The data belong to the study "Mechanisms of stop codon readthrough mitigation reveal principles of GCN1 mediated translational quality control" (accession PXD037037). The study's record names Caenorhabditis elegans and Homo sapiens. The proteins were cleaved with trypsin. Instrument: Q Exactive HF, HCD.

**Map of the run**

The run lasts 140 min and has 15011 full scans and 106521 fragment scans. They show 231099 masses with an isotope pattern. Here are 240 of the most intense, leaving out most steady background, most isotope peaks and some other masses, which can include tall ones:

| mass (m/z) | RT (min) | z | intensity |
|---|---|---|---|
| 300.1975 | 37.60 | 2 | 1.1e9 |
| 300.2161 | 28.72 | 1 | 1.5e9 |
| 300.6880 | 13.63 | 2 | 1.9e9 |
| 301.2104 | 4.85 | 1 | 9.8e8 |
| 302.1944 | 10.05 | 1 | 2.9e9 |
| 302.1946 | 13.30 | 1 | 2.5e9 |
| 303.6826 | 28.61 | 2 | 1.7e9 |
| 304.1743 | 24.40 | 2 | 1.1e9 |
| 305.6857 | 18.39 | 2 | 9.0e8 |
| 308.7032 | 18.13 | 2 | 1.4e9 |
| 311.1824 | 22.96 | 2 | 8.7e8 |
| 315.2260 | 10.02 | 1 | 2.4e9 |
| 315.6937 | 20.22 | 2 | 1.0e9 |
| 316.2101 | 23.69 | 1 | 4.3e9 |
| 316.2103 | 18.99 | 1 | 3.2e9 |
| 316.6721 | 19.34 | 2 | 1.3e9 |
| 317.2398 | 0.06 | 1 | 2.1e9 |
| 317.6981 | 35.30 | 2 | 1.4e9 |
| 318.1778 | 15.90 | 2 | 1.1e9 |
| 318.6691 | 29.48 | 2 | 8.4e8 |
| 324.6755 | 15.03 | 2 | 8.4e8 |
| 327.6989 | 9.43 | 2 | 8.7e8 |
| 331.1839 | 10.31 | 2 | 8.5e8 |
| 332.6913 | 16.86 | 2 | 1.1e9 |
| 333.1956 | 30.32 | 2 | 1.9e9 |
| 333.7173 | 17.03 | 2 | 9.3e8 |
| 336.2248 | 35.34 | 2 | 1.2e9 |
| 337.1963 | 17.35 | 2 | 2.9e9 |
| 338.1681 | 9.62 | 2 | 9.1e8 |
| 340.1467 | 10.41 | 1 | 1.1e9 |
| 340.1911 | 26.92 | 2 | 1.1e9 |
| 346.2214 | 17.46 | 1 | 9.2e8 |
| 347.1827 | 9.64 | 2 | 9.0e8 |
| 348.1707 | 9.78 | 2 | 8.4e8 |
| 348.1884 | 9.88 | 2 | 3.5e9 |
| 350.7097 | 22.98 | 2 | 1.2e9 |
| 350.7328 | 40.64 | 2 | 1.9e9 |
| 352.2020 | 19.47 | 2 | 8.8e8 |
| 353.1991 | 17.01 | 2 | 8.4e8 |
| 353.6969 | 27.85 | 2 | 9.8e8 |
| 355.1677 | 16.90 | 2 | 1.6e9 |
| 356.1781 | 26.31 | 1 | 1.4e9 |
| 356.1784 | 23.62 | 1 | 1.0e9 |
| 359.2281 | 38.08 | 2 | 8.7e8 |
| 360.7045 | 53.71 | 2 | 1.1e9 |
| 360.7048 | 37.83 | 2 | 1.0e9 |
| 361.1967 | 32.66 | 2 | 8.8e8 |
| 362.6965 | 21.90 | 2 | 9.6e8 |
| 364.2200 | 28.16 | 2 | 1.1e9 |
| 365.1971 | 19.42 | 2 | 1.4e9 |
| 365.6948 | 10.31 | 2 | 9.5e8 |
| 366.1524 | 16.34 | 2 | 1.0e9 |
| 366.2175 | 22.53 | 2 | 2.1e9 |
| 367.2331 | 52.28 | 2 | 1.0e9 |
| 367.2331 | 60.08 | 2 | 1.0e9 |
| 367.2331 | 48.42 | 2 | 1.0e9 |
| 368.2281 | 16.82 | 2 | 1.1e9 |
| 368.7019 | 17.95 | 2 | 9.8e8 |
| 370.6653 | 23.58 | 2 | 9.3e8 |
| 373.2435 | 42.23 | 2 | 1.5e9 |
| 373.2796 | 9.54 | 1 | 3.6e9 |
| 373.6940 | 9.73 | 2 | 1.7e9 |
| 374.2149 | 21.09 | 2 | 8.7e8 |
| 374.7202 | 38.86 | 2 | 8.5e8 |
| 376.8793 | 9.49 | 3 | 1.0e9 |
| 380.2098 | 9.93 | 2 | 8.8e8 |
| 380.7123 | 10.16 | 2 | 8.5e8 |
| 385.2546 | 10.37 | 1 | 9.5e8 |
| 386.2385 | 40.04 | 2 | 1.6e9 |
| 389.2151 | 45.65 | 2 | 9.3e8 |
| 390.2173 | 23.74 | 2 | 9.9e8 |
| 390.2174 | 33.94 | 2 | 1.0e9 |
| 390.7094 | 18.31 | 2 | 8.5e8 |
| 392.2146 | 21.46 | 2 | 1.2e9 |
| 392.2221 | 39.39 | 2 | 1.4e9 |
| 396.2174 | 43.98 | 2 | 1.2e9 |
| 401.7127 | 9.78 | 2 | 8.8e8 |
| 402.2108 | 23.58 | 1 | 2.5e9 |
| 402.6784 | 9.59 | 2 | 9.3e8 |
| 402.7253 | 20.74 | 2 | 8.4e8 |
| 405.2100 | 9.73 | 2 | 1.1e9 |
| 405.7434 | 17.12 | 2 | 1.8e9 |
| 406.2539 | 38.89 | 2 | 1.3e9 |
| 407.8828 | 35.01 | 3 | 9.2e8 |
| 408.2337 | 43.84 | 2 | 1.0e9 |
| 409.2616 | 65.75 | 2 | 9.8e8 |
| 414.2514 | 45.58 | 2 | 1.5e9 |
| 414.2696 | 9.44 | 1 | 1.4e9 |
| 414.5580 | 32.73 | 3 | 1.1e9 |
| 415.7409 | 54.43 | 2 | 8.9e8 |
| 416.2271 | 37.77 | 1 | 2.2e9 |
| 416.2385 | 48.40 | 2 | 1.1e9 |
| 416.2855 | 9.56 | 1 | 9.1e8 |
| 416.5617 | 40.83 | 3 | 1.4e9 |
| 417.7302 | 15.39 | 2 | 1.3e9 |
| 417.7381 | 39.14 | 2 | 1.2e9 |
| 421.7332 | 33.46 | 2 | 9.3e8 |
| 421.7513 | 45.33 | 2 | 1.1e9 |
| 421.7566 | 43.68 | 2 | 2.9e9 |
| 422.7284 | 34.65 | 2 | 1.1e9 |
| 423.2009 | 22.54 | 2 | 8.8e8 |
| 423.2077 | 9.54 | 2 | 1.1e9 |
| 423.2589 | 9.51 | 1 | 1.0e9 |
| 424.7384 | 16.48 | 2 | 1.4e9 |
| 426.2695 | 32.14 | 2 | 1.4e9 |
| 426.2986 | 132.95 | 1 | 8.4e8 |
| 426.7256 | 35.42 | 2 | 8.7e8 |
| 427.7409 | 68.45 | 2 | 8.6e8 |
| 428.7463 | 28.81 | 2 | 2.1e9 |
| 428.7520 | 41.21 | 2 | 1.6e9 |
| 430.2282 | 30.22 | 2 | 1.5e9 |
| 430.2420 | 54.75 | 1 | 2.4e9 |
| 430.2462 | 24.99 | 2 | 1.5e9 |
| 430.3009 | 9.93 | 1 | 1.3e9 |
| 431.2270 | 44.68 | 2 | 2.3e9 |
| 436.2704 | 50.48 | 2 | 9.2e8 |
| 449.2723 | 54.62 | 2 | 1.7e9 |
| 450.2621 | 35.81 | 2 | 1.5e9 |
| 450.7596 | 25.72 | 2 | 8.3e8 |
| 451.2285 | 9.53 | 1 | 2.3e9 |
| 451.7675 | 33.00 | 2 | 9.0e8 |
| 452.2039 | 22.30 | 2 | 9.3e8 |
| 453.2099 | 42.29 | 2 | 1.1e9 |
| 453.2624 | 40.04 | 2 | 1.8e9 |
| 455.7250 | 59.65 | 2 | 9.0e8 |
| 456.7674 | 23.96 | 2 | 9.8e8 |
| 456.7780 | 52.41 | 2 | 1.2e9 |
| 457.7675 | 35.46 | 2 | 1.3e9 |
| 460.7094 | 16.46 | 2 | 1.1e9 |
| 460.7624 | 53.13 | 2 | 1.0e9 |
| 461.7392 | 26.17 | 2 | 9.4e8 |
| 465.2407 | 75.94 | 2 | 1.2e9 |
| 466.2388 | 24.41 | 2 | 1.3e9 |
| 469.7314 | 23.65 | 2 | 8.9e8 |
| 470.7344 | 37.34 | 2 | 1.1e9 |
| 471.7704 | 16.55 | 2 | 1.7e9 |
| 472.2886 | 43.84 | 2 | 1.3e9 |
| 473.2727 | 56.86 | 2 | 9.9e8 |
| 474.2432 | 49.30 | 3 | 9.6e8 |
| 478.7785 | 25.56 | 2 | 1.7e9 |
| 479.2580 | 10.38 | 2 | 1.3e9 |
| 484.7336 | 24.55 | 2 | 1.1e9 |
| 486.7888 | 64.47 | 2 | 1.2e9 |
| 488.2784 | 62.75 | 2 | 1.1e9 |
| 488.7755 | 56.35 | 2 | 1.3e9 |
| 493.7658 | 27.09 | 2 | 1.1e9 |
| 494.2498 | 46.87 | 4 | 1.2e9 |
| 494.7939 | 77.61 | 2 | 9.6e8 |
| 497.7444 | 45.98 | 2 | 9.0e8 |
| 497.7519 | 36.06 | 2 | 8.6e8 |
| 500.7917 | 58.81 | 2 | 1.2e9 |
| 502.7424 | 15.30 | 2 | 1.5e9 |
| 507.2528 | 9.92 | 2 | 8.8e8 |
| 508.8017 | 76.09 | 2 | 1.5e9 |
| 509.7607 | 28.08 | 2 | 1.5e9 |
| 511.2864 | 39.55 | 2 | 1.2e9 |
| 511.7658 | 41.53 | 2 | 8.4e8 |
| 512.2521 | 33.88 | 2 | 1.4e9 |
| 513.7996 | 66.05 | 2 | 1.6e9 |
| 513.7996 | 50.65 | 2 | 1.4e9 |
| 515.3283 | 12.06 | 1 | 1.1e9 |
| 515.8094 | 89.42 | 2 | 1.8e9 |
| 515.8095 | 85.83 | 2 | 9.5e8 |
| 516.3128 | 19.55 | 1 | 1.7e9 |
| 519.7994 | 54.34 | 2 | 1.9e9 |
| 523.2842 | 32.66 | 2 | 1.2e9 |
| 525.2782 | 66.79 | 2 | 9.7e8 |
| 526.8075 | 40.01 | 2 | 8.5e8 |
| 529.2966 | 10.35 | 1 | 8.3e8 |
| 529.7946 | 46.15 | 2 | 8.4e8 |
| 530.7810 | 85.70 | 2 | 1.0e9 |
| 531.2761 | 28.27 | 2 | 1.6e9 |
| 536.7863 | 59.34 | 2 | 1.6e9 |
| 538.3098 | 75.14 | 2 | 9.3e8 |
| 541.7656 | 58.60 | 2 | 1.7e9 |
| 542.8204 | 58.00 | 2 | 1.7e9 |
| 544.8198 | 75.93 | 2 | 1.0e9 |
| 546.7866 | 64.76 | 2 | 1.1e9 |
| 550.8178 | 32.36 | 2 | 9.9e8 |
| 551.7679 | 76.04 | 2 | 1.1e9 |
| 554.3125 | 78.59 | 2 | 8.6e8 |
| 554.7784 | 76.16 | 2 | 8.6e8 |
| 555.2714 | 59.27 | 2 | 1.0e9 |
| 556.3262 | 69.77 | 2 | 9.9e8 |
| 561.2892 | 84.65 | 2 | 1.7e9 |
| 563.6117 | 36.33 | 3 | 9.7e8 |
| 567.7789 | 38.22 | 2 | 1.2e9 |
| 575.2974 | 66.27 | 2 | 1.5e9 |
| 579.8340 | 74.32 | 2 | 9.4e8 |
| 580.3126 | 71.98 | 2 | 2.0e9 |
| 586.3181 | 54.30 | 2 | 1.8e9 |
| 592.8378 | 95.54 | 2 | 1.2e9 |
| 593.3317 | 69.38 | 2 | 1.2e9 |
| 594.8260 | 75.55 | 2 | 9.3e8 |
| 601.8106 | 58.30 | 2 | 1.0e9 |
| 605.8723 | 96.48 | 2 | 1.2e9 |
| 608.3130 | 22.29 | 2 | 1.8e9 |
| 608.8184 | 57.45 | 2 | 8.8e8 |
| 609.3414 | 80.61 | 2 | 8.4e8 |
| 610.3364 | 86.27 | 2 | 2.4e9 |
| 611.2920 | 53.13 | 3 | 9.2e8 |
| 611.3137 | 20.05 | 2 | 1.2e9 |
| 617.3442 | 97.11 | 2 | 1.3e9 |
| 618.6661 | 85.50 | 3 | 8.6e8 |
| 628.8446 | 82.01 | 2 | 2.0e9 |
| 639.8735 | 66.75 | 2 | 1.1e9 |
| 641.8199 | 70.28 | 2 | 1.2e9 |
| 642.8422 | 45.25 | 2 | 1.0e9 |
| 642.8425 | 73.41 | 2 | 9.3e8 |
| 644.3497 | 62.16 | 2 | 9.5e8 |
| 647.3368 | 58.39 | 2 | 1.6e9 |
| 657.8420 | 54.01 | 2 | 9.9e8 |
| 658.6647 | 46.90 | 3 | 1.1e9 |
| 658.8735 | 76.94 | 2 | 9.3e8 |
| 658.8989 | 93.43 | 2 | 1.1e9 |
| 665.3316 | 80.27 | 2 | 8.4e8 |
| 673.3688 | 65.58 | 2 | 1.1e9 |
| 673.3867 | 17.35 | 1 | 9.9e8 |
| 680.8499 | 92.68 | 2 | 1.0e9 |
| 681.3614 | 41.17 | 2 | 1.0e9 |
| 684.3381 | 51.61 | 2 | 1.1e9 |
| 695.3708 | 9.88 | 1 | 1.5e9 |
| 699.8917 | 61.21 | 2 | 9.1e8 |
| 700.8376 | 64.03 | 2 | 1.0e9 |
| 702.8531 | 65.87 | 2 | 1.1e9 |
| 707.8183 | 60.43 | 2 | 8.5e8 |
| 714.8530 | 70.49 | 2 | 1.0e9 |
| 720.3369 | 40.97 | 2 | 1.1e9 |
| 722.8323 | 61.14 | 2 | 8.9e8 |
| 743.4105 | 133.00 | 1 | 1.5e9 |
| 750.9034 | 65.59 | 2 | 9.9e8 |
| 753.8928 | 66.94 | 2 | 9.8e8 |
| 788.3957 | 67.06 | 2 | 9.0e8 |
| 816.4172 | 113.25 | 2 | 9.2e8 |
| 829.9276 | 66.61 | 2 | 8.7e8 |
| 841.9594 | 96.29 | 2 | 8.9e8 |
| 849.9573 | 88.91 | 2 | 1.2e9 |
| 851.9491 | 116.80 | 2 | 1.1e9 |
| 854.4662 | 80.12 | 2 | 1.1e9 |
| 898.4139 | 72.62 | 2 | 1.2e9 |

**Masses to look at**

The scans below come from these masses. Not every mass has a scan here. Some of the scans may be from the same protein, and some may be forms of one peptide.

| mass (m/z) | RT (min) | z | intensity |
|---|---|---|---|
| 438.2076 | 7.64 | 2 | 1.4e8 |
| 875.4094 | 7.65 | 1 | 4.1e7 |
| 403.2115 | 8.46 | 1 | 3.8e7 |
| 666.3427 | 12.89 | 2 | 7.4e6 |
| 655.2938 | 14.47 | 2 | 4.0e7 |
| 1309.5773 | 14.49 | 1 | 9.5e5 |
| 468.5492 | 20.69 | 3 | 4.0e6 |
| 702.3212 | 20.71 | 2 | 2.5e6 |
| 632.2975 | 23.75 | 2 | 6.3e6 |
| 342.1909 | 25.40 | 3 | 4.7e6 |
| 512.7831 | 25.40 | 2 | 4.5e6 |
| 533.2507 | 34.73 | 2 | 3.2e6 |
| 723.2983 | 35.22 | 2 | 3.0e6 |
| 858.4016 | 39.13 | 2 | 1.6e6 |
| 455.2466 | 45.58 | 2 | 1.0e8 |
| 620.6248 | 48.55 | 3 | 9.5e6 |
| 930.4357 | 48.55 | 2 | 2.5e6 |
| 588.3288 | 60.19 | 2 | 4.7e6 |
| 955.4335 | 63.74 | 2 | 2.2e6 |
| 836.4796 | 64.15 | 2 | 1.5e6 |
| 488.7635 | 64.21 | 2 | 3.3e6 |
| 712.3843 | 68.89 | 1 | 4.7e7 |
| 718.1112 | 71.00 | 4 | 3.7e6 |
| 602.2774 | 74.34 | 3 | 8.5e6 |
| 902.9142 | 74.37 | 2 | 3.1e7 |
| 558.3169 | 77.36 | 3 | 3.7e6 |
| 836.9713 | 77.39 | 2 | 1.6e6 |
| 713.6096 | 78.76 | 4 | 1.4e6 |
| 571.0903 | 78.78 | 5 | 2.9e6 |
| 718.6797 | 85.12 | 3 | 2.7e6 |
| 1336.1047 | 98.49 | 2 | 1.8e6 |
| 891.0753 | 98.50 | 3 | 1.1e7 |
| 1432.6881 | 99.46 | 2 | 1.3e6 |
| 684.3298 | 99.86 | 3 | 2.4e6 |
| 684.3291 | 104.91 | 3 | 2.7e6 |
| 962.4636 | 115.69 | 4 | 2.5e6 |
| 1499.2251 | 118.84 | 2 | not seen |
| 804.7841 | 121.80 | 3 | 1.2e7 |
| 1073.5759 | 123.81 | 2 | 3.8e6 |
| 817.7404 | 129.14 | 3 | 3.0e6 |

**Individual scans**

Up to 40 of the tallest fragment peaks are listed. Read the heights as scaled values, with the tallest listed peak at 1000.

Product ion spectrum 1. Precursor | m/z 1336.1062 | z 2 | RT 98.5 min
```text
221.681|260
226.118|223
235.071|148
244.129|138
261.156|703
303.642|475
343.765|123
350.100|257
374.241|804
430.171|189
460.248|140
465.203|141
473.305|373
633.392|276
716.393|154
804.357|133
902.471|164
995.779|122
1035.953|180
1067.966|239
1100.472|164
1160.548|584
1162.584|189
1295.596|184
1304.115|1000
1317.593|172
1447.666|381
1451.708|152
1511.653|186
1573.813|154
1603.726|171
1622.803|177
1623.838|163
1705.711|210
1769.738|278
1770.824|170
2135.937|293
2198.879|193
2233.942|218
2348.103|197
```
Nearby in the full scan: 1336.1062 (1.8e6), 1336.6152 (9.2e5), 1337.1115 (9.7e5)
Peptide: SM[Oxidation]DLSEYIIRGDDEEWNEVLNK
ID confidence: 90%
From: RNA cytidine acetyltransferase (NAT10, Q9H0A0, Homo sapiens)
Ion assignments:
235.071,b2
244.129,y2-NH3
261.156,y2
350.100,b3
374.241,y3
430.171,internal EWN
473.305,y4
716.393,y6
902.471,y7
1160.548,y9
1447.666,b13-CH4SO
1511.653,b13
1603.726,y13
1769.738,b15
2198.879,b18

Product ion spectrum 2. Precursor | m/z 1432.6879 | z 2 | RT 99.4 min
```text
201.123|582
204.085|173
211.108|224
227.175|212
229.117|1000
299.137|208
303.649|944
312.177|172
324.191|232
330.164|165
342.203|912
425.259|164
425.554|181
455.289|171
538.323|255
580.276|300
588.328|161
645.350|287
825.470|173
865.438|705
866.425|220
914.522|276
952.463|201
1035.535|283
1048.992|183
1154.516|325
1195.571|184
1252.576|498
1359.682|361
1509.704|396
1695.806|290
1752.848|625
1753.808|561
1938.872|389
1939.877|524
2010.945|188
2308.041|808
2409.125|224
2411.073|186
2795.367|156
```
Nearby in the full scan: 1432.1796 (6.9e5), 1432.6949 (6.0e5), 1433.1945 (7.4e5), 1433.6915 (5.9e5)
Peptide: EVIITPNSAWGGEGSLGC[Carbamidomethyl]GIGYGYLHR via the M+1 peak
ID confidence: 99%
From: Golgi reassembly-stacking protein 2 (GORASP2, Q9H8Y8, Homo sapiens)
Ion assignments:
201.123,a2
211.108,b2-H2O
227.175,internal II
229.117,b2
299.137,internal PNS
312.177,y2
324.191,b3-H2O
342.203,b3
425.259,y3
455.289,b4
538.323,b5-H2O
588.328,y4
645.350,y5
865.438,y7
1035.535,y9
1048.992,y20++
1154.516,y22++
1195.571,y10
1252.576,y11
1509.704,y14
1695.806,y16
1938.872,y18
1939.877,y18 iso1
2308.041,y22
2409.125,y23

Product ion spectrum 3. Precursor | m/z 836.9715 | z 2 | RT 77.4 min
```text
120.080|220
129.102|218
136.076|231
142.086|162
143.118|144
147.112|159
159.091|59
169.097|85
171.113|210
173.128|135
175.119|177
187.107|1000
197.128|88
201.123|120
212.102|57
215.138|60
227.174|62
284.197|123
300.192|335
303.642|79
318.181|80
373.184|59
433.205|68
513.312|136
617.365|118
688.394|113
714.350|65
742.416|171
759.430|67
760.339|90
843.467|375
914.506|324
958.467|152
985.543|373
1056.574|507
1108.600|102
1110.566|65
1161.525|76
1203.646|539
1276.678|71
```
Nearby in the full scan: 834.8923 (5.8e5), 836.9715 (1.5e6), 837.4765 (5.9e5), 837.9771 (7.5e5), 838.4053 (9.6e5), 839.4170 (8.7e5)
Peptide: AVLK[Carboxymethyl]FAAATGATPIAGR
ID confidence: 75%
From: Small ribosomal subunit protein uS2 (RPSA, P08865, Homo sapiens) (or a close relative), if the peptide is right
Ion assignments:
120.080,immonium F
143.118,a2
171.113,b2
175.119,y1
284.197,b3
300.192,internal LK[Carboxymethyl]
513.312,y5
617.365,b5
688.394,b6
742.416,y8
759.430,b7
843.467,y9
914.506,y10
985.543,y11
1056.574,y12
1203.646,y13

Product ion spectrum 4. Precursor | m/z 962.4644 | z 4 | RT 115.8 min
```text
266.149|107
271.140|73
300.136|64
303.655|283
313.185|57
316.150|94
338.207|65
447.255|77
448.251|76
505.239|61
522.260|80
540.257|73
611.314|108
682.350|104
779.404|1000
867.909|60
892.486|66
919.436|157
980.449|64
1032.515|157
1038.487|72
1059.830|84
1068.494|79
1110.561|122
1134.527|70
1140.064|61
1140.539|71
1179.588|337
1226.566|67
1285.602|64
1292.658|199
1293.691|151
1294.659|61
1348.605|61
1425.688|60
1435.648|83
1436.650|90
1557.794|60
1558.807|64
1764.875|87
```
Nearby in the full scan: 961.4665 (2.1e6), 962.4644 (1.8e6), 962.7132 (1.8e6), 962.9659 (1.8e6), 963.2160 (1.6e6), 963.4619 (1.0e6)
Peptide: ELLDSLPM[Oxidation]DAYTHGC[Carbamidomethyl]ILHPELTVDSMIPAYATTR
ID confidence: 60%
From: Ganglioside-induced differentiation-associated protein 1 (GDAP1, Q8TB36, Homo sapiens), if the peptide is right
Ion assignments:
316.150,internal LDS
338.207,b3-H2O
448.251,y4
611.314,y5
682.350,y6
779.404,y7
892.486,y8
1110.561,y10
1764.875,y16

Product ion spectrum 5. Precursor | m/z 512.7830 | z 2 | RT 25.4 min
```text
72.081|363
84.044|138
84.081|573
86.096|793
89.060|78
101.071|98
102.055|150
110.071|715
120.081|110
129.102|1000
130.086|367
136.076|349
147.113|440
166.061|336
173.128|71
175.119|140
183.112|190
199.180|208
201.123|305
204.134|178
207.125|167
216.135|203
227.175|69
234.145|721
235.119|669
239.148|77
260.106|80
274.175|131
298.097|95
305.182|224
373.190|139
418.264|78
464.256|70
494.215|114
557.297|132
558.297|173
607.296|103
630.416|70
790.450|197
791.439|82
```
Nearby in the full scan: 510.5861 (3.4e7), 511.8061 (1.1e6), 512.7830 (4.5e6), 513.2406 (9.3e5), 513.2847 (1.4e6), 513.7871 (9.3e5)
Peptide: PHC[Carbamidomethyl]VLLASK
ID confidence: 99%
From: Peripheral plasma membrane protein CASK (CASK, O14936, Homo sapiens)
Ion assignments:
72.081,immonium V
84.081,immonium K-NH3
86.096,immonium L/I
110.071,immonium H
129.102,y1-H2O
130.086,y1-NH3
147.113,y1
199.180,internal LL-CO
201.123,y4-NH3++
207.125,a2
216.135,y2-H2O
227.175,internal LL
234.145,y2
235.119,b2
260.106,internal C[Carbamidomethyl]V
298.097,internal HC[Carbamidomethyl]
305.182,y3
373.190,internal C[Carbamidomethyl]VL
418.264,y4
464.256,y8++
494.215,b4
607.296,b5
630.416,y6
790.450,y7

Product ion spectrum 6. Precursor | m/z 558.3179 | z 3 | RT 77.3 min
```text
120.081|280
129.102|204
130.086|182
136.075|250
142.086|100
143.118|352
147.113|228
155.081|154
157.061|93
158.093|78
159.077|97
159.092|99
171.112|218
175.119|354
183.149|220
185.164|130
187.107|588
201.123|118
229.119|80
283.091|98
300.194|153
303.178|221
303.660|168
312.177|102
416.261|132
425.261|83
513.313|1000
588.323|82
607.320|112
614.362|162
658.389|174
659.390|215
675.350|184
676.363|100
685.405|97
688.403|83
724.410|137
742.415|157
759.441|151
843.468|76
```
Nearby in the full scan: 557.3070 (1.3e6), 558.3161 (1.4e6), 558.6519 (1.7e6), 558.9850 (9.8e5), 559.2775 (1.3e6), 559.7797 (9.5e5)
Peptide: AVLK[Carboxymethyl]FAAATGATPIAGR
ID confidence: 65%
From: Small ribosomal subunit protein uS2 (RPSA, P08865, Homo sapiens) (or a close relative), if the peptide is right
Ion assignments:
120.081,immonium F
143.118,a2
158.093,y1-NH3
159.077,internal TG
171.112,b2
175.119,y1
300.194,internal LK[Carboxymethyl]
303.178,y3
416.261,y4
513.313,y5
614.362,y6
685.405,y7
688.403,b6
724.410,y8-H2O
742.415,y8
759.441,b7
843.468,y9

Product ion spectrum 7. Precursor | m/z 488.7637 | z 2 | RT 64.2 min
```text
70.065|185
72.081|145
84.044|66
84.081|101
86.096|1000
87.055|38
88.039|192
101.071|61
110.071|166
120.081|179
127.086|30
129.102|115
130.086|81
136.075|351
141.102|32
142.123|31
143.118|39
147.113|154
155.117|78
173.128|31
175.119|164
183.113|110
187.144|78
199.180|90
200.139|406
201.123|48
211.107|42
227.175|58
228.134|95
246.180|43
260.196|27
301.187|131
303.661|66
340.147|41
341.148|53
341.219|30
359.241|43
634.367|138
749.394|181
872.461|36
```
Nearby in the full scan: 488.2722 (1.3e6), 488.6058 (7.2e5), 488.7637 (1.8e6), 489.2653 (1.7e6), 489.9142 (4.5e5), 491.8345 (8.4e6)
Peptide: NLDFQALR
ID confidence: 95%
From: Beta-1,4-N-acetylgalactosaminyltransferase 3 (B4GALNT3, Q6L9W6, Homo sapiens)
Ion assignments:
84.044,immonium Q-NH3
86.096,immonium L/I
87.055,a1
88.039,immonium D
101.071,immonium Q
120.081,immonium F
175.119,y1
200.139,a2
211.107,b2-NH3
228.134,b2
359.241,y3
634.367,y5
749.394,y6

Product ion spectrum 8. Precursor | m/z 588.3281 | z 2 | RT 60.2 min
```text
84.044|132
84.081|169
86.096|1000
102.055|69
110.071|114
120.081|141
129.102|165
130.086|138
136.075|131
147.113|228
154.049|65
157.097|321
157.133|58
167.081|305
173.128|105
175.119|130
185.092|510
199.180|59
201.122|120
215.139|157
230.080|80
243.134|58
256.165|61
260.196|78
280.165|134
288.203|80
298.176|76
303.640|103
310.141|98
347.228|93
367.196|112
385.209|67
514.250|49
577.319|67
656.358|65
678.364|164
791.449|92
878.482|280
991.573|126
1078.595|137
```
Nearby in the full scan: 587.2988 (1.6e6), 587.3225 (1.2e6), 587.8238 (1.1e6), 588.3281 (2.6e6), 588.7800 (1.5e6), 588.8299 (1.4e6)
Peptide: PSISITTESLK
ID confidence: 99%
From: Apoptotic chromatin condensation inducer in the nucleus (ACIN1, Q9UKV3, Homo sapiens)
Ion assignments:
84.044,immonium E-H2O
84.081,immonium K-NH3
86.096,immonium L/I
102.055,immonium E
129.102,y1-H2O
130.086,y1-NH3
147.113,y1
157.097,a2
167.081,b2-H2O
173.128,internal SI-CO
185.092,b2
201.122,internal SI
215.139,internal IT
260.196,y2
280.165,b3-H2O
298.176,b3
347.228,y3
367.196,b4-H2O
385.209,b4
577.319,y5
678.364,y6
791.449,y7
878.482,y8
991.573,y9
1078.595,y10

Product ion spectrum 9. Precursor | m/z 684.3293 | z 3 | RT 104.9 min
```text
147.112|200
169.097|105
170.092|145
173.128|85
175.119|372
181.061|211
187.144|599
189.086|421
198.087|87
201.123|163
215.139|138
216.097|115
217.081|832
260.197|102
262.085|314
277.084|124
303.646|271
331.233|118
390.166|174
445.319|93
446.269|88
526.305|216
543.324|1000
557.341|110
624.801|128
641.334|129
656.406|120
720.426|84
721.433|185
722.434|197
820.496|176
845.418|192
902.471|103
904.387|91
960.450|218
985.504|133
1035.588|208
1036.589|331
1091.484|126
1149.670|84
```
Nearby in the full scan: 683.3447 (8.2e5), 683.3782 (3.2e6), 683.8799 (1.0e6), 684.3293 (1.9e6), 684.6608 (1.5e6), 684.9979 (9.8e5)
Peptide: NM[Oxidation]VDYHLIM[Oxidation]DMIPAISR
ID confidence: 85%
From: RNA cytidine acetyltransferase (NAT10, Q9H0A0, Homo sapiens)
Ion assignments:
175.119,y1
198.087,b2-CH4SO
262.085,b2
446.269,y4
543.324,y5
656.406,y6
902.471,y8
960.450,y16-NH3++
985.504,y9-CH4SO

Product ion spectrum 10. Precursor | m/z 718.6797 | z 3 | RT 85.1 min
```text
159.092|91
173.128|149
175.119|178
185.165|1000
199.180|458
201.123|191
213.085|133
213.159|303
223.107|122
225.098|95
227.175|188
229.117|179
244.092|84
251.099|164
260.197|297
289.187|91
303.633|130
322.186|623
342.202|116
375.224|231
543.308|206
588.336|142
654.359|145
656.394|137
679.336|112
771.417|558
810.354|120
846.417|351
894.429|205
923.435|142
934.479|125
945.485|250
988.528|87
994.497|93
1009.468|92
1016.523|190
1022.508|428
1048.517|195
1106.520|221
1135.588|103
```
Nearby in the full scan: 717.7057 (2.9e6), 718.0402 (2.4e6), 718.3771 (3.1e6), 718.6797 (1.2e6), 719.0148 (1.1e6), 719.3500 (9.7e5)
Peptide: RC[Carbamidomethyl]LLIDYNPDSQELDFR
ID confidence: 99%
From: Suppressor of SWI4 1 homolog (PPAN, Q9NQ55, Homo sapiens)
Ion assignments:
175.119,y1
322.186,y2
342.202,internal LID
543.308,b4
656.394,b5
679.336,y5
771.417,b6
894.429,y7
934.479,b7
1009.468,y8
1048.517,b8
1106.520,y9

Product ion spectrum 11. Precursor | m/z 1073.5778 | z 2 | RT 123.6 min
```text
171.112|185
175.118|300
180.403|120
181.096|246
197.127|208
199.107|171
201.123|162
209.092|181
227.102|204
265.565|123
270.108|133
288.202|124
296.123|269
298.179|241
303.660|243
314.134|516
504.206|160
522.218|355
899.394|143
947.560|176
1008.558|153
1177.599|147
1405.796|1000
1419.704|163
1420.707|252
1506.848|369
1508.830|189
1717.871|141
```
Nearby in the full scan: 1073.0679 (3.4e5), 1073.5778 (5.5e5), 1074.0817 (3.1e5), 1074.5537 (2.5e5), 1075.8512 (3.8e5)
Peptide: no peptide assigned

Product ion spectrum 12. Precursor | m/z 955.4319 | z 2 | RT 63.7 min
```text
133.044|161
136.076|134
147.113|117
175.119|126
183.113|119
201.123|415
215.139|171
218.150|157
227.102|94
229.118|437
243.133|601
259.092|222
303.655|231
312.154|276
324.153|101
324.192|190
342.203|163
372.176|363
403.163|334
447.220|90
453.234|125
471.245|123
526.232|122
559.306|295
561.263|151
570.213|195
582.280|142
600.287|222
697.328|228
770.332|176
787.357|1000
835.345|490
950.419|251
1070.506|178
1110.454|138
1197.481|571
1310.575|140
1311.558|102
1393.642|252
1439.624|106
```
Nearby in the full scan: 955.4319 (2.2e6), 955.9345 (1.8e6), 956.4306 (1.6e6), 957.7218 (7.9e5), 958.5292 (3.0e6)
Peptide: EVLEEISC[Carbamidomethyl]YPENNDAK
ID confidence: 90%
From: Peripheral plasma membrane protein CASK (CASK, O14936, Homo sapiens)
Ion assignments:
133.044,immonium C(cam)
136.076,immonium Y
147.113,y1
201.123,a2
215.139,internal LE-CO
218.150,y2
227.102,internal PE
229.118,b2
243.133,internal LE
259.092,internal EE
324.192,b3-H2O
342.203,b3
372.176,internal LEE
447.220,y4
453.234,b4-H2O
471.245,b4
561.263,y5
570.213,internal PENND
582.280,b5-H2O
600.287,b5
770.332,y7-NH3
787.357,y7
950.419,y8
1110.454,y9
1197.481,y10
1310.575,y11
1439.624,y12

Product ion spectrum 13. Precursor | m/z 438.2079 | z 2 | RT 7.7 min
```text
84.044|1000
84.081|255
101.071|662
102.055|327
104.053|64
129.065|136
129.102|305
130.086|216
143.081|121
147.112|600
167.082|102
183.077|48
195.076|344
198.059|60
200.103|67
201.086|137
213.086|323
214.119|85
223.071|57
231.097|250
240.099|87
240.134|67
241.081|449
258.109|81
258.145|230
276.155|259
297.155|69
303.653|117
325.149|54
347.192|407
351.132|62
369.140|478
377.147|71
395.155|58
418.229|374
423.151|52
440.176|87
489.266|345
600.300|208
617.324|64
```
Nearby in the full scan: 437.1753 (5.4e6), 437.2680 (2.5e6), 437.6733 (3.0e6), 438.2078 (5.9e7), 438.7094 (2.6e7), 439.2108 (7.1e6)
Peptide: EEQAAAEK
ID confidence: 99%
From: Small ribosomal subunit protein uS2 (RPSA, P08865, Homo sapiens) (or a close relative)
Ion assignments:
84.044,immonium E-H2O
84.081,immonium K-NH3
101.071,immonium Q
102.055,a1
129.102,y1-H2O
130.086,y1-NH3
143.081,internal AA
147.112,y1
183.077,internal AE-H2O
200.103,internal QA
201.086,internal AE
214.119,internal AAA
231.097,a2
240.099,internal EQ-H2O
241.081,b2-H2O
258.109,internal EQ
258.145,y2-H2O
276.155,y2
347.192,y3
369.140,b3-H2O
418.229,y4
440.176,b4-H2O
489.266,y5
600.300,y6-NH3
617.324,y6

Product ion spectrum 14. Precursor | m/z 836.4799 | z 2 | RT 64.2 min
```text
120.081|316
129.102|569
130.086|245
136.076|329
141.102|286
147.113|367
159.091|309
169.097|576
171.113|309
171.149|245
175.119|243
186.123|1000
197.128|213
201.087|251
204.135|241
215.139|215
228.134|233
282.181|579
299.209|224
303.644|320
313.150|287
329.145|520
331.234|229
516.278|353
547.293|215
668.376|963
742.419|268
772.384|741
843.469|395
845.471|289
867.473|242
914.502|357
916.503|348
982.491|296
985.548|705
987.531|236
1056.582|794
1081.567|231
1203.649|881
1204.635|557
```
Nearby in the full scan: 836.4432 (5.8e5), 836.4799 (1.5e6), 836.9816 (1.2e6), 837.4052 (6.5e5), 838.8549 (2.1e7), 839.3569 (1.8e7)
Peptide: AVLK[Carbamidomethyl]FAAATGATPIAGR
ID confidence: 75%
From: Small ribosomal subunit protein uS2 (RPSA, P08865, Homo sapiens) (or a close relative), if the peptide is right
Ion assignments:
120.081,immonium F
171.113,b2
175.119,y1
282.181,internal PIA
668.376,y7-NH3
742.419,y8
843.469,y9
914.502,y10
985.548,y11
1056.582,y12
1203.649,y13

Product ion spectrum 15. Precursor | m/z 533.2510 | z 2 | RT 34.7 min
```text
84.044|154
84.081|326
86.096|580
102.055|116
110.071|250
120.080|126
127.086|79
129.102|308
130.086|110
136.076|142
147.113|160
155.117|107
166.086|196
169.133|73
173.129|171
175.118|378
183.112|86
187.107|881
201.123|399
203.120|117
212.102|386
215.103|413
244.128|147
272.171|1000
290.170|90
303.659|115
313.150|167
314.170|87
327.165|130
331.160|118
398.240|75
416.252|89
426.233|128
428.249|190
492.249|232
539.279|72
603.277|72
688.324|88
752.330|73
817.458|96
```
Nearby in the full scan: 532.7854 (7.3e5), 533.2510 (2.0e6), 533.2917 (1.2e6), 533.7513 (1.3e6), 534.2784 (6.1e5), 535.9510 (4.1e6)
Peptide: DVVMEPTM[Oxidation]K
ID confidence: 99%
From: RNA cytidine acetyltransferase (NAT10, Q9H0A0, Homo sapiens)
Ion assignments:
84.044,immonium E-H2O
84.081,immonium K-NH3
102.055,immonium E
129.102,y1-H2O
130.086,y1-NH3
147.113,y1
187.107,a2
215.103,b2
314.170,b3
428.249,y4-CH4SO
492.249,y4
603.277,y5-H2O
752.330,y6

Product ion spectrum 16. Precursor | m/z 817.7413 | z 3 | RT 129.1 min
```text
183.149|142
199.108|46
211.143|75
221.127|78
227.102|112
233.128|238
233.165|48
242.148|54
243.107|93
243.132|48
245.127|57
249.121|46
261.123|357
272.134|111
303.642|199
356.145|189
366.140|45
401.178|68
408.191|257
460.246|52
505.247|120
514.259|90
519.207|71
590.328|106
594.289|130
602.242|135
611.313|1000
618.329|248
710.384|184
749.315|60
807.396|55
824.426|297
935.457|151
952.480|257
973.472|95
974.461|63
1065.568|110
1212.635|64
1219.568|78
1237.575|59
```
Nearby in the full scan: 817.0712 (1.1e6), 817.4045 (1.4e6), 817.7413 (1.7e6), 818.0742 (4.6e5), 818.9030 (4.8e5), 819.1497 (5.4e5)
Peptide: none found

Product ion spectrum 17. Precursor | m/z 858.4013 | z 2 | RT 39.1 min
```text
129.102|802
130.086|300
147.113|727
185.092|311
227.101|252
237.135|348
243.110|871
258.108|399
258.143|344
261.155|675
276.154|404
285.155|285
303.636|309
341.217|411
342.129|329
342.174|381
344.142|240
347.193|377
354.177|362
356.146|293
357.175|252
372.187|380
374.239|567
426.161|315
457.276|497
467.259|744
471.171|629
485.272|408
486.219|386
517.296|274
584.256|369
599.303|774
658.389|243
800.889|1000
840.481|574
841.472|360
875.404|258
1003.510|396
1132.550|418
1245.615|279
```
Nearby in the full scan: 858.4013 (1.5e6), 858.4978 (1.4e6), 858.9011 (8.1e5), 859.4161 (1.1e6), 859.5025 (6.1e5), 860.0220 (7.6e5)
Against scan 13, this peptide measures about 840.39 Da heavier. Recurring here: that scan's y1, y2 and y3.
Peptide: DPEEIEKEEQAAAEK
ID confidence: 99%
From: Small ribosomal subunit protein uS2 (RPSA, P08865, Homo sapiens) (or a close relative)
Ion assignments:
129.102,y1-H2O
130.086,y1-NH3
147.113,y1
185.092,a2
258.143,y2-H2O
276.154,y2
342.129,b3
342.174,internal QAAA
347.193,y3
356.146,internal PEE
471.171,b4
584.256,b5
800.889,y14++
875.404,y8
1003.510,y9
1132.550,y10
1245.615,y11

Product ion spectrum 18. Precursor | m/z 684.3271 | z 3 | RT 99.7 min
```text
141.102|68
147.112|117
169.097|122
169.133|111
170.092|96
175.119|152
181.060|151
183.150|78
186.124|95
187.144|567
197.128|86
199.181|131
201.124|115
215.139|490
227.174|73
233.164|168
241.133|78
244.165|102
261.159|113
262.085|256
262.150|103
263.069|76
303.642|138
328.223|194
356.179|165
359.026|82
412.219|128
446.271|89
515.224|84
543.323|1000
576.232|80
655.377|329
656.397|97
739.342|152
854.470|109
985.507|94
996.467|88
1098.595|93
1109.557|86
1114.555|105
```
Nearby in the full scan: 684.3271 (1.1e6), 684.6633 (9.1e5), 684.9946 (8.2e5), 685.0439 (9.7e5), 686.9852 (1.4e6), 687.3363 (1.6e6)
Same precursor as scan 9, but 5 min earlier. The peaks in common include that scan's b2, y1, y4 and y5.
Peptide: NM[Oxidation]VDYHLIM[Oxidation]DMIPAISR
ID confidence: 50%
Lower-ranked matches: NM[Oxidation]VDYHLIMDM[Oxidation]IPAISR (prob. 35%)
Localization is not certain.
From: RNA cytidine acetyltransferase (NAT10, Q9H0A0, Homo sapiens)
Ion assignments (best match):
175.119,y1
262.085,b2
262.150,y2
446.271,y4
515.224,internal VDYH
543.323,y5
985.507,y9-CH4SO
1098.595,y10-CH4SO

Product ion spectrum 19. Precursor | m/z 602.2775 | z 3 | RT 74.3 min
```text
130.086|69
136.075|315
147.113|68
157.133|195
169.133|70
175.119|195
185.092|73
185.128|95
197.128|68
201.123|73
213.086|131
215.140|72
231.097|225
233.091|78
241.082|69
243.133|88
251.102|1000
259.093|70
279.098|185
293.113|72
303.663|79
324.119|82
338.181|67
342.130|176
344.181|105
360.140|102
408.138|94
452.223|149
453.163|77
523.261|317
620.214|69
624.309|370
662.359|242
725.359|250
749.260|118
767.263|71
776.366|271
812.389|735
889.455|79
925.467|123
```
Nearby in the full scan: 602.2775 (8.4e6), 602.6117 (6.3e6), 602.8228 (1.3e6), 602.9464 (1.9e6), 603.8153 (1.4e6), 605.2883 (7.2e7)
Peptide: DYEETELISTTANYR
ID confidence: 99%
From: Protein Red (IK, Q13123, Homo sapiens)
Ion assignments:
136.075,immonium Y
175.119,y1
201.123,internal IS
213.086,internal ET-H2O
215.140,internal EL-CO
231.097,internal ET
241.082,internal EE-H2O
243.133,internal EL
251.102,a2
259.093,internal EE
279.098,b2
293.113,internal YE
338.181,y2
342.130,internal EET-H2O
344.181,internal TEL
360.140,internal EET
408.138,b3
452.223,y3
523.261,y4
620.214,b5-H2O
624.309,y5
725.359,y6
749.260,b6-H2O
767.263,b6
812.389,y7
925.467,y8

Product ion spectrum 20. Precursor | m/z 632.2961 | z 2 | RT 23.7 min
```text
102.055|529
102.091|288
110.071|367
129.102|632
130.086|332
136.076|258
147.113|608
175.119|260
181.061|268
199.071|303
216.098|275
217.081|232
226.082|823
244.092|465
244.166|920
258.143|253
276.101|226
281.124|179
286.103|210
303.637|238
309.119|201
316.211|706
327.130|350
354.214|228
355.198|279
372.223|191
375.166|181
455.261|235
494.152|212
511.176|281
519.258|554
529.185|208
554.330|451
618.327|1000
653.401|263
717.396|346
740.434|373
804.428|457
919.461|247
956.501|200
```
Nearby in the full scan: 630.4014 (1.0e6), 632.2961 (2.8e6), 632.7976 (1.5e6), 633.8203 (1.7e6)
Peptide: ENTDSVVM[Oxidation]QPK
ID confidence: 99%
From: CCAAT/enhancer-binding protein zeta (CEBPZ, Q03701, Homo sapiens)
Ion assignments:
102.055,a1
129.102,y1-H2O
130.086,y1-NH3
147.113,y1
199.071,internal TD-H2O
216.098,a2
217.081,internal TD
226.082,b2-H2O
244.092,b2
244.166,y2
276.101,internal M[Oxidation]Q
327.130,b3-H2O
354.214,y3-H2O
355.198,y3-NH3
372.223,y3
375.166,internal VM[Oxidation]Q
455.261,y4-CH4SO
519.258,y4
529.185,b5-H2O
554.330,y5-CH4SO
618.327,y5
653.401,y6-CH4SO
717.396,y6
740.434,y7-CH4SO
804.428,y7
919.461,y8
956.501,y9-CH4SO

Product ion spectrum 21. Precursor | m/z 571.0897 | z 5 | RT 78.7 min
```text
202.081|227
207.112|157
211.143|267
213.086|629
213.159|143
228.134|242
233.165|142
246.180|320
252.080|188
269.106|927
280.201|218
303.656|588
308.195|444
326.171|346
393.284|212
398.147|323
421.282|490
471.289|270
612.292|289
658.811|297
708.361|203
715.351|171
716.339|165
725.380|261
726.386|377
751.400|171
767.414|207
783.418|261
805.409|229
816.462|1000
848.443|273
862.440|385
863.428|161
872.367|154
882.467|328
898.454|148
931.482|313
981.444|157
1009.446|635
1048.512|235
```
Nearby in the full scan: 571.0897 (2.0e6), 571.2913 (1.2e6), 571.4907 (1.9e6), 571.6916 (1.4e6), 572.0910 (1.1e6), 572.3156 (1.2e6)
Peptide: MHEQQFAHPPLLVLNSFGPHGMHVK
ID confidence: 90%
From: Suppressor of SWI4 1 homolog (PPAN, Q9NQ55, Homo sapiens)
Ion assignments:
246.180,y2
269.106,b2
308.195,internal PPL
398.147,b3
421.282,internal PPLL
658.811,b11++
708.361,y6
715.351,b12++
805.409,y7
862.440,y8
872.367,b7

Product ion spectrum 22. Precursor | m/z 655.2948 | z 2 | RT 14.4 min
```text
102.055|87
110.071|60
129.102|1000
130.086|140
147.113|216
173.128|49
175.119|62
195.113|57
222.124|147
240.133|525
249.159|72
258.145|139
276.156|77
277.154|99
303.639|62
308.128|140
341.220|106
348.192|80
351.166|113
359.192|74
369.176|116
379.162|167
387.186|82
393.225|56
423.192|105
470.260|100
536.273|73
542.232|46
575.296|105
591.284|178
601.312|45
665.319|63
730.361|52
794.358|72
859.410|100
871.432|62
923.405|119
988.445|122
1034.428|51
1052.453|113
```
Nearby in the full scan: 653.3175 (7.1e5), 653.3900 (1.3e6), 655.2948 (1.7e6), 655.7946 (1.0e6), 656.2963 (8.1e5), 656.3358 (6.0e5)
Peptide: EKEEEELM[Oxidation]EK
ID confidence: 99%
From: Protein Red (IK, Q13123, Homo sapiens)
Ion assignments:
102.055,a1
129.102,y1-H2O
130.086,y1-NH3
147.113,y1
240.133,b2-H2O
258.145,b2
276.156,y2
359.192,a3
369.176,b3-H2O
387.186,b3
423.192,y3
536.273,y4
665.319,y5
730.361,y6-CH4SO
794.358,y6
859.410,y7-CH4SO
923.405,y7
988.445,y8-CH4SO
1034.428,b8
1052.453,y8

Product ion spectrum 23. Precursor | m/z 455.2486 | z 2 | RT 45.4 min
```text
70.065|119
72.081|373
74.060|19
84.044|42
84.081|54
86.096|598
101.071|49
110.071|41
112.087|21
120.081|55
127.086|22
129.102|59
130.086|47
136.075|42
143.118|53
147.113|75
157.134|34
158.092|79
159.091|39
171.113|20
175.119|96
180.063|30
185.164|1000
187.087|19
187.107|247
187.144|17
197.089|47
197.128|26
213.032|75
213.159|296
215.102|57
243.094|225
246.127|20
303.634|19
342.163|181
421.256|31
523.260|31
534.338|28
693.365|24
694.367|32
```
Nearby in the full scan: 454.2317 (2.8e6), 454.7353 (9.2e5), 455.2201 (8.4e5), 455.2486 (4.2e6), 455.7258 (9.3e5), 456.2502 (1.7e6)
Peptide: unidentified

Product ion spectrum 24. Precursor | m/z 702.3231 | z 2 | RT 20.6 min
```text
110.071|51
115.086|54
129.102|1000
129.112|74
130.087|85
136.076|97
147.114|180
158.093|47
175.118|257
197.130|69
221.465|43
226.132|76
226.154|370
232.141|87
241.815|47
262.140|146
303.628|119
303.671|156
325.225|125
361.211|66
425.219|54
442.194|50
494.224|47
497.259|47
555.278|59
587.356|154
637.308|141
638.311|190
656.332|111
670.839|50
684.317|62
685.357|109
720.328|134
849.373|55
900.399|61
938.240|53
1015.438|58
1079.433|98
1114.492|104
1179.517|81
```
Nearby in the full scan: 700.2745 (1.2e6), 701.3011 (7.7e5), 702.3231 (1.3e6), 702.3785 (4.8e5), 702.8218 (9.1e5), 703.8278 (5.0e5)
Peptide: PKVDDEPM[Oxidation]DVDK
ID confidence: 99%
From: Protein Red (IK, Q13123, Homo sapiens)
Ion assignments:
129.102,y1-H2O
130.087,y1-NH3
147.114,y1
226.154,b2
262.140,y2
325.225,b3
361.211,y3
555.278,b5
656.332,a6
684.317,b6
720.328,y6
849.373,y7
900.399,y8-CH4SO
1079.433,y9
1114.492,y10-CH4SO

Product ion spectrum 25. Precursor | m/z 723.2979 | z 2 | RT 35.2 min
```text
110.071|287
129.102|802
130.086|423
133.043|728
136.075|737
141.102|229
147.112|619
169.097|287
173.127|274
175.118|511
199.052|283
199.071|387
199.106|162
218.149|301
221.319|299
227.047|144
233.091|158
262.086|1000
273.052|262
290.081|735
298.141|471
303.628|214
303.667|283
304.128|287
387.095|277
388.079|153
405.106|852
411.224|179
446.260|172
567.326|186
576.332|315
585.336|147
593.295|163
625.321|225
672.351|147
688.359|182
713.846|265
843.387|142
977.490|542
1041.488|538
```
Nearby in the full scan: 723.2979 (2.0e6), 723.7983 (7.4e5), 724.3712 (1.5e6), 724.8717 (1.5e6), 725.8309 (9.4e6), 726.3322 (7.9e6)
Peptide: C[Carbamidomethyl]EDPTSYM[Oxidation]EVAK
ID confidence: 99%
From: Proton-coupled zinc antiporter SLC30A1 (SLC30A1, Q9Y6M5, Homo sapiens)
Ion assignments:
129.102,y1-H2O
130.086,y1-NH3
133.043,a1
136.075,immonium Y
147.112,y1
199.106,internal PT
218.149,y2
262.086,a2
290.081,b2
387.095,b3-H2O
405.106,b3
446.260,y4
593.295,y5
843.387,y7
977.490,y9-CH4SO
1041.488,y9

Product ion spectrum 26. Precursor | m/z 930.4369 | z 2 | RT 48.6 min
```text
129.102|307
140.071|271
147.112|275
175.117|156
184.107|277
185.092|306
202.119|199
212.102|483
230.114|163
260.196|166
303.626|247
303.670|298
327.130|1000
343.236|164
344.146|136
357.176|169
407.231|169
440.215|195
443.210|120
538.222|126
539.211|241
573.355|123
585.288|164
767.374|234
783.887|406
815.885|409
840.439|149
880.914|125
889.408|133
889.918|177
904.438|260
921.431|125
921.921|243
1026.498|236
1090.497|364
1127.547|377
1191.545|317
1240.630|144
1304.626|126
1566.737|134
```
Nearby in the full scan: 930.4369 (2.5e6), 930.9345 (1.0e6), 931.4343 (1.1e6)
Peptide: QTPNDLTGEHSC[Carbamidomethyl]IM[Oxidation]LK
ID confidence: 99%
From: RNA cytidine acetyltransferase (NAT10, Q9H0A0, Homo sapiens)
Ion assignments:
129.102,y1-H2O
147.112,y1
202.119,a2
212.102,b2-H2O
230.114,b2
260.196,y2
327.130,internal PND
407.231,y3
440.215,internal PNDL
538.222,b5-H2O
539.211,b5-NH3
767.374,y6
815.885,y14++
840.439,y7-CH4SO
904.438,y7
921.431,prec-H2O++
921.921,prec-NH3++
1026.498,y9-CH4SO
1090.497,y9
1127.547,y10-CH4SO
1191.545,y10
1240.630,y11-CH4SO
1304.626,y11

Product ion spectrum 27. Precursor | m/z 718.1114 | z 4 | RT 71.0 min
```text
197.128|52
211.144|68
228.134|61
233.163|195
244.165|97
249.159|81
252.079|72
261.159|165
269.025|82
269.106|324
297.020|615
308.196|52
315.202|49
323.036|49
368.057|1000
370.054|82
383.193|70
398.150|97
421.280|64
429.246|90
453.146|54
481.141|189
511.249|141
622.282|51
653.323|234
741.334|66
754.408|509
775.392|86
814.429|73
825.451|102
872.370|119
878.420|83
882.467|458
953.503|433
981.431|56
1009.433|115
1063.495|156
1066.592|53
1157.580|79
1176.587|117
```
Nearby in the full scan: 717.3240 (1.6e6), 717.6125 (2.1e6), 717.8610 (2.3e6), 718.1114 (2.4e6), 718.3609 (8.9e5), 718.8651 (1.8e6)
Peptide: MHEQQFAHPPLLVLNSFGPHGM[Oxidation]HVK via the M+2 peak
ID confidence: 60%
From: Suppressor of SWI4 1 homolog (PPAN, Q9NQ55, Homo sapiens), if the peptide is right
Ion assignments:
269.106,b2
398.150,b3
814.429,y8-CH4SO
872.370,b7
878.420,y8
981.431,a8
1009.433,b8

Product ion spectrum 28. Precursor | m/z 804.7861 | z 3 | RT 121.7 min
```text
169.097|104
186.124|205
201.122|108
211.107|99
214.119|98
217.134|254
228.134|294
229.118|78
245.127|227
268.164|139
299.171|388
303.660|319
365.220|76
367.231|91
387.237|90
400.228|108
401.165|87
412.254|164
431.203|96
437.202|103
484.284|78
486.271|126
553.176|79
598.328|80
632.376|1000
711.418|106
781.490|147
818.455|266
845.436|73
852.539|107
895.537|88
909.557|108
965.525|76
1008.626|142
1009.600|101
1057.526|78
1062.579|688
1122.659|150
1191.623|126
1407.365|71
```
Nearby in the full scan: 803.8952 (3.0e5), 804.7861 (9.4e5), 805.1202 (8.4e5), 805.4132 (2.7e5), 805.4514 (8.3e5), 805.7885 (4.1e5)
Peptide: INALIK[Carbamidomethyl]AAGVNVEPFWPGLFAK
ID confidence: 70%
From: Large ribosomal subunit protein P1 (RPLP1, P05386, Homo sapiens), if the peptide is right
Ion assignments:
186.124,internal VN-CO
201.122,y2-NH3
211.107,b2-NH3
214.119,internal VN
217.134,internal PF-CO
228.134,b2
229.118,internal VE
245.127,internal PF
268.164,y5++
299.171,b3
365.220,y3
412.254,b4
486.271,internal PGLFA
632.376,y6
781.490,b7
818.455,y7
852.539,b8
909.557,b9
965.525,y8
1008.626,b10
1062.579,y9
1122.659,b11
1191.623,y10

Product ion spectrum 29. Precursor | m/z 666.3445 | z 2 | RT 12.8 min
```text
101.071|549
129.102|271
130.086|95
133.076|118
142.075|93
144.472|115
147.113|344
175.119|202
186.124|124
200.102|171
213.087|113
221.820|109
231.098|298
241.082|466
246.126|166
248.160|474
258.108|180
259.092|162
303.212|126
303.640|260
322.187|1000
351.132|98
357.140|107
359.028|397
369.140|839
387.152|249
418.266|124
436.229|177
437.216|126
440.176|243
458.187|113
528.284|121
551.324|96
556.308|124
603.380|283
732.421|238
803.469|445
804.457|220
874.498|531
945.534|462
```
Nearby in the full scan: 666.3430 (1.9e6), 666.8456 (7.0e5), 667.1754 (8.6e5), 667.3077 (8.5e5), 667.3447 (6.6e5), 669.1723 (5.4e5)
Compared with scan 13, this peptide measures about 456.27 Da heavier. Recurring here: scan 13's y1. Moved by the same mass: scan 13's y2 to 732.421 (y6 here), y4 to 874.498 (y8 here), y5 to 945.534 (y9 here).
Peptide: EEQAAAEK[Carbamidomethyl]AVTK
ID confidence: 75%
From: Small ribosomal subunit protein uS2 (RPSA, P08865, Homo sapiens) (or a close relative), if the peptide is right
Ion assignments:
101.071,immonium Q
129.102,y1-H2O
130.086,y1-NH3
147.113,y1
200.102,internal QA
231.098,a2
241.082,b2-H2O
248.160,y2
258.108,internal EQ
259.092,b2
369.140,b3-H2O
387.152,b3
418.266,y4
440.176,b4-H2O
458.187,b4
603.380,y5
732.421,y6
874.498,y8
945.534,y9

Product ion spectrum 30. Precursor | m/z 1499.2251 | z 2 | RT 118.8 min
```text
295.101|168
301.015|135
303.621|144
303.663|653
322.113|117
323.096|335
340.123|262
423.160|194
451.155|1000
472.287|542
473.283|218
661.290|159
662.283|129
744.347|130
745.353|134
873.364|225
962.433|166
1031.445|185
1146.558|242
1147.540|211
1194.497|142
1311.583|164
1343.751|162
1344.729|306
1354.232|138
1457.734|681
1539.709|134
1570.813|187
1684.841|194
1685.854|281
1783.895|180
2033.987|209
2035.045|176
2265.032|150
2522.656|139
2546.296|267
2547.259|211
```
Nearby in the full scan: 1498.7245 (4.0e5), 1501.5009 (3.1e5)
Peptide: ADHQPLTEASYVN[Deamidated]LPTIALC[Carbamidomethyl]NTDSPLR
ID confidence: 85%
From: Small ribosomal subunit protein uS2 (RPSA, P08865, Homo sapiens) (or a close relative)
Ion assignments:
472.287,y4
745.353,b7-H2O
962.433,y8
1146.558,y10
1457.734,y13
1570.813,y14
1685.854,y15
2035.045,y18
2546.296,y23

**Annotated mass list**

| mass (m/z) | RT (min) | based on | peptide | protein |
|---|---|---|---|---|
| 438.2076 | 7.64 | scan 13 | EEQAAAEK | RPSA (or a close relative) |
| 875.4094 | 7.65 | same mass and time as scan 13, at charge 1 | EEQAAAEK | RPSA (or a close relative) |
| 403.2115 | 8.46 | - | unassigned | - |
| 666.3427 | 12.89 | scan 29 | EEQAAAEK[Carbamidomethyl]AVTK (uncertain) | RPSA (or a close relative), if the peptide is right |
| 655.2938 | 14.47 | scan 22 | EKEEEELM[Oxidation]EK | IK |
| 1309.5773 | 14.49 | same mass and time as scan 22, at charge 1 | EKEEEELM[Oxidation]EK | IK |
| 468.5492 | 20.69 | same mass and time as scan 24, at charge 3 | PKVDDEPM[Oxidation]DVDK | IK |
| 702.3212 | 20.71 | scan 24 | PKVDDEPM[Oxidation]DVDK | IK |
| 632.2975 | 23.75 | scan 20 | ENTDSVVM[Oxidation]QPK | CEBPZ |
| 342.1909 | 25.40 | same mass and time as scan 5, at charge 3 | PHC[Carbamidomethyl]VLLASK | CASK |
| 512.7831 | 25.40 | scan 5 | PHC[Carbamidomethyl]VLLASK | CASK |
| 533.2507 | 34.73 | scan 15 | DVVMEPTM[Oxidation]K | NAT10 |
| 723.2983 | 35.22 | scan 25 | C[Carbamidomethyl]EDPTSYM[Oxidation]EVAK | SLC30A1 |
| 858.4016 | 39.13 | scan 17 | DPEEIEKEEQAAAEK | RPSA (or a close relative) |
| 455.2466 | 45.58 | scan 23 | unassigned | - |
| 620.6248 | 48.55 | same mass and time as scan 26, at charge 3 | QTPNDLTGEHSC[Carbamidomethyl]IM[Oxidation]LK | NAT10 |
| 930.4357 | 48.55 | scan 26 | QTPNDLTGEHSC[Carbamidomethyl]IM[Oxidation]LK | NAT10 |
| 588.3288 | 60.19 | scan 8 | PSISITTESLK | ACIN1 |
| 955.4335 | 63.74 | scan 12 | EVLEEISC[Carbamidomethyl]YPENNDAK | CASK |
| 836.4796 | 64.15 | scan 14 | AVLK[Carbamidomethyl]FAAATGATPIAGR (uncertain) | RPSA (or a close relative), if the peptide is right |
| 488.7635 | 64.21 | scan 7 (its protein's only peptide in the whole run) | NLDFQALR | B4GALNT3 (rests on one peptide) |
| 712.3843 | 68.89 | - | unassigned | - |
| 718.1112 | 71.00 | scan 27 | MHEQQFAHPPLLVLNSFGPHGM[Oxidation]HVK via the M+2 peak (uncertain) | PPAN, if the peptide is right |
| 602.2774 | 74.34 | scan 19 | DYEETELISTTANYR | IK |
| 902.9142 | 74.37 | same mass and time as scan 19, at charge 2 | DYEETELISTTANYR | IK |
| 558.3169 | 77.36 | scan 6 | AVLK[Carboxymethyl]FAAATGATPIAGR (uncertain) | RPSA (or a close relative), if the peptide is right |
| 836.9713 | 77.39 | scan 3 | AVLK[Carboxymethyl]FAAATGATPIAGR (uncertain) | RPSA (or a close relative), if the peptide is right |
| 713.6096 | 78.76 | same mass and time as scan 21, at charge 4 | MHEQQFAHPPLLVLNSFGPHGMHVK | PPAN |
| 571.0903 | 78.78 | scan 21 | MHEQQFAHPPLLVLNSFGPHGMHVK | PPAN |
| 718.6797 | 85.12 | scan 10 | RC[Carbamidomethyl]LLIDYNPDSQELDFR | PPAN |
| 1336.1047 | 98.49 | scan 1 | SM[Oxidation]DLSEYIIRGDDEEWNEVLNK | NAT10 |
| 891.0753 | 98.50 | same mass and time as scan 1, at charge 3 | SM[Oxidation]DLSEYIIRGDDEEWNEVLNK | NAT10 |
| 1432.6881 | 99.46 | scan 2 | EVIITPNSAWGGEGSLGC[Carbamidomethyl]GIGYGYLHR via the M+1 peak | GORASP2 |
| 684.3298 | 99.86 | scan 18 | NM[Oxidation]VDYHLIM[Oxidation]DMIPAISR (site uncertain) | NAT10 |
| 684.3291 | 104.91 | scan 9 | NM[Oxidation]VDYHLIM[Oxidation]DMIPAISR | NAT10 |
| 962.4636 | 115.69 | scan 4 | ELLDSLPM[Oxidation]DAYTHGC[Carbamidomethyl]ILHPELTVDSMIPAYATTR (uncertain) | GDAP1, if the peptide is right |
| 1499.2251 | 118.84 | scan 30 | ADHQPLTEASYVN[Deamidated]LPTIALC[Carbamidomethyl]NTDSPLR | RPSA (or a close relative) |
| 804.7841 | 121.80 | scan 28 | INALIK[Carbamidomethyl]AAGVNVEPFWPGLFAK (uncertain) | RPLP1, if the peptide is right |
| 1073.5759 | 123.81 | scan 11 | unassigned | - |
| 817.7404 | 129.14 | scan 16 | unassigned | - |

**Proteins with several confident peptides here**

- Scans 1, 9, 15, 18 and 26: 4 peptides of RNA cytidine acetyltransferase (NAT10, Q9H0A0, Homo sapiens). These scans cover residues 735-750, 831-847, 923-931 and 957-978 of its 1025 residues.
- Scans 5 and 12: 2 peptides of Peripheral plasma membrane protein CASK (CASK, O14936, Homo sapiens). These scans cover residues 144-152 and 411-426 of its 926 residues.
- Scans 10 and 21: 2 peptides of Suppressor of SWI4 1 homolog (PPAN, Q9NQ55, Homo sapiens). These scans cover residues 130-154 and 179-195 of its 473 residues. Scan 27 may belong here too.
- Scans 13, 17 and 30: 3 peptides of Small ribosomal subunit protein uS2 (RPSA, P08865, Homo sapiens). These scans cover residues 129-155 and 206-220 of its 295 residues. Each could also come from a close relative. Scans 3, 6, 14 and 29 may belong here too.
- Scans 19, 22 and 24: 3 peptides of Protein Red (IK, Q13123, Homo sapiens). These scans cover residues 113-127, 182-191 and 387-398 of its 557 residues.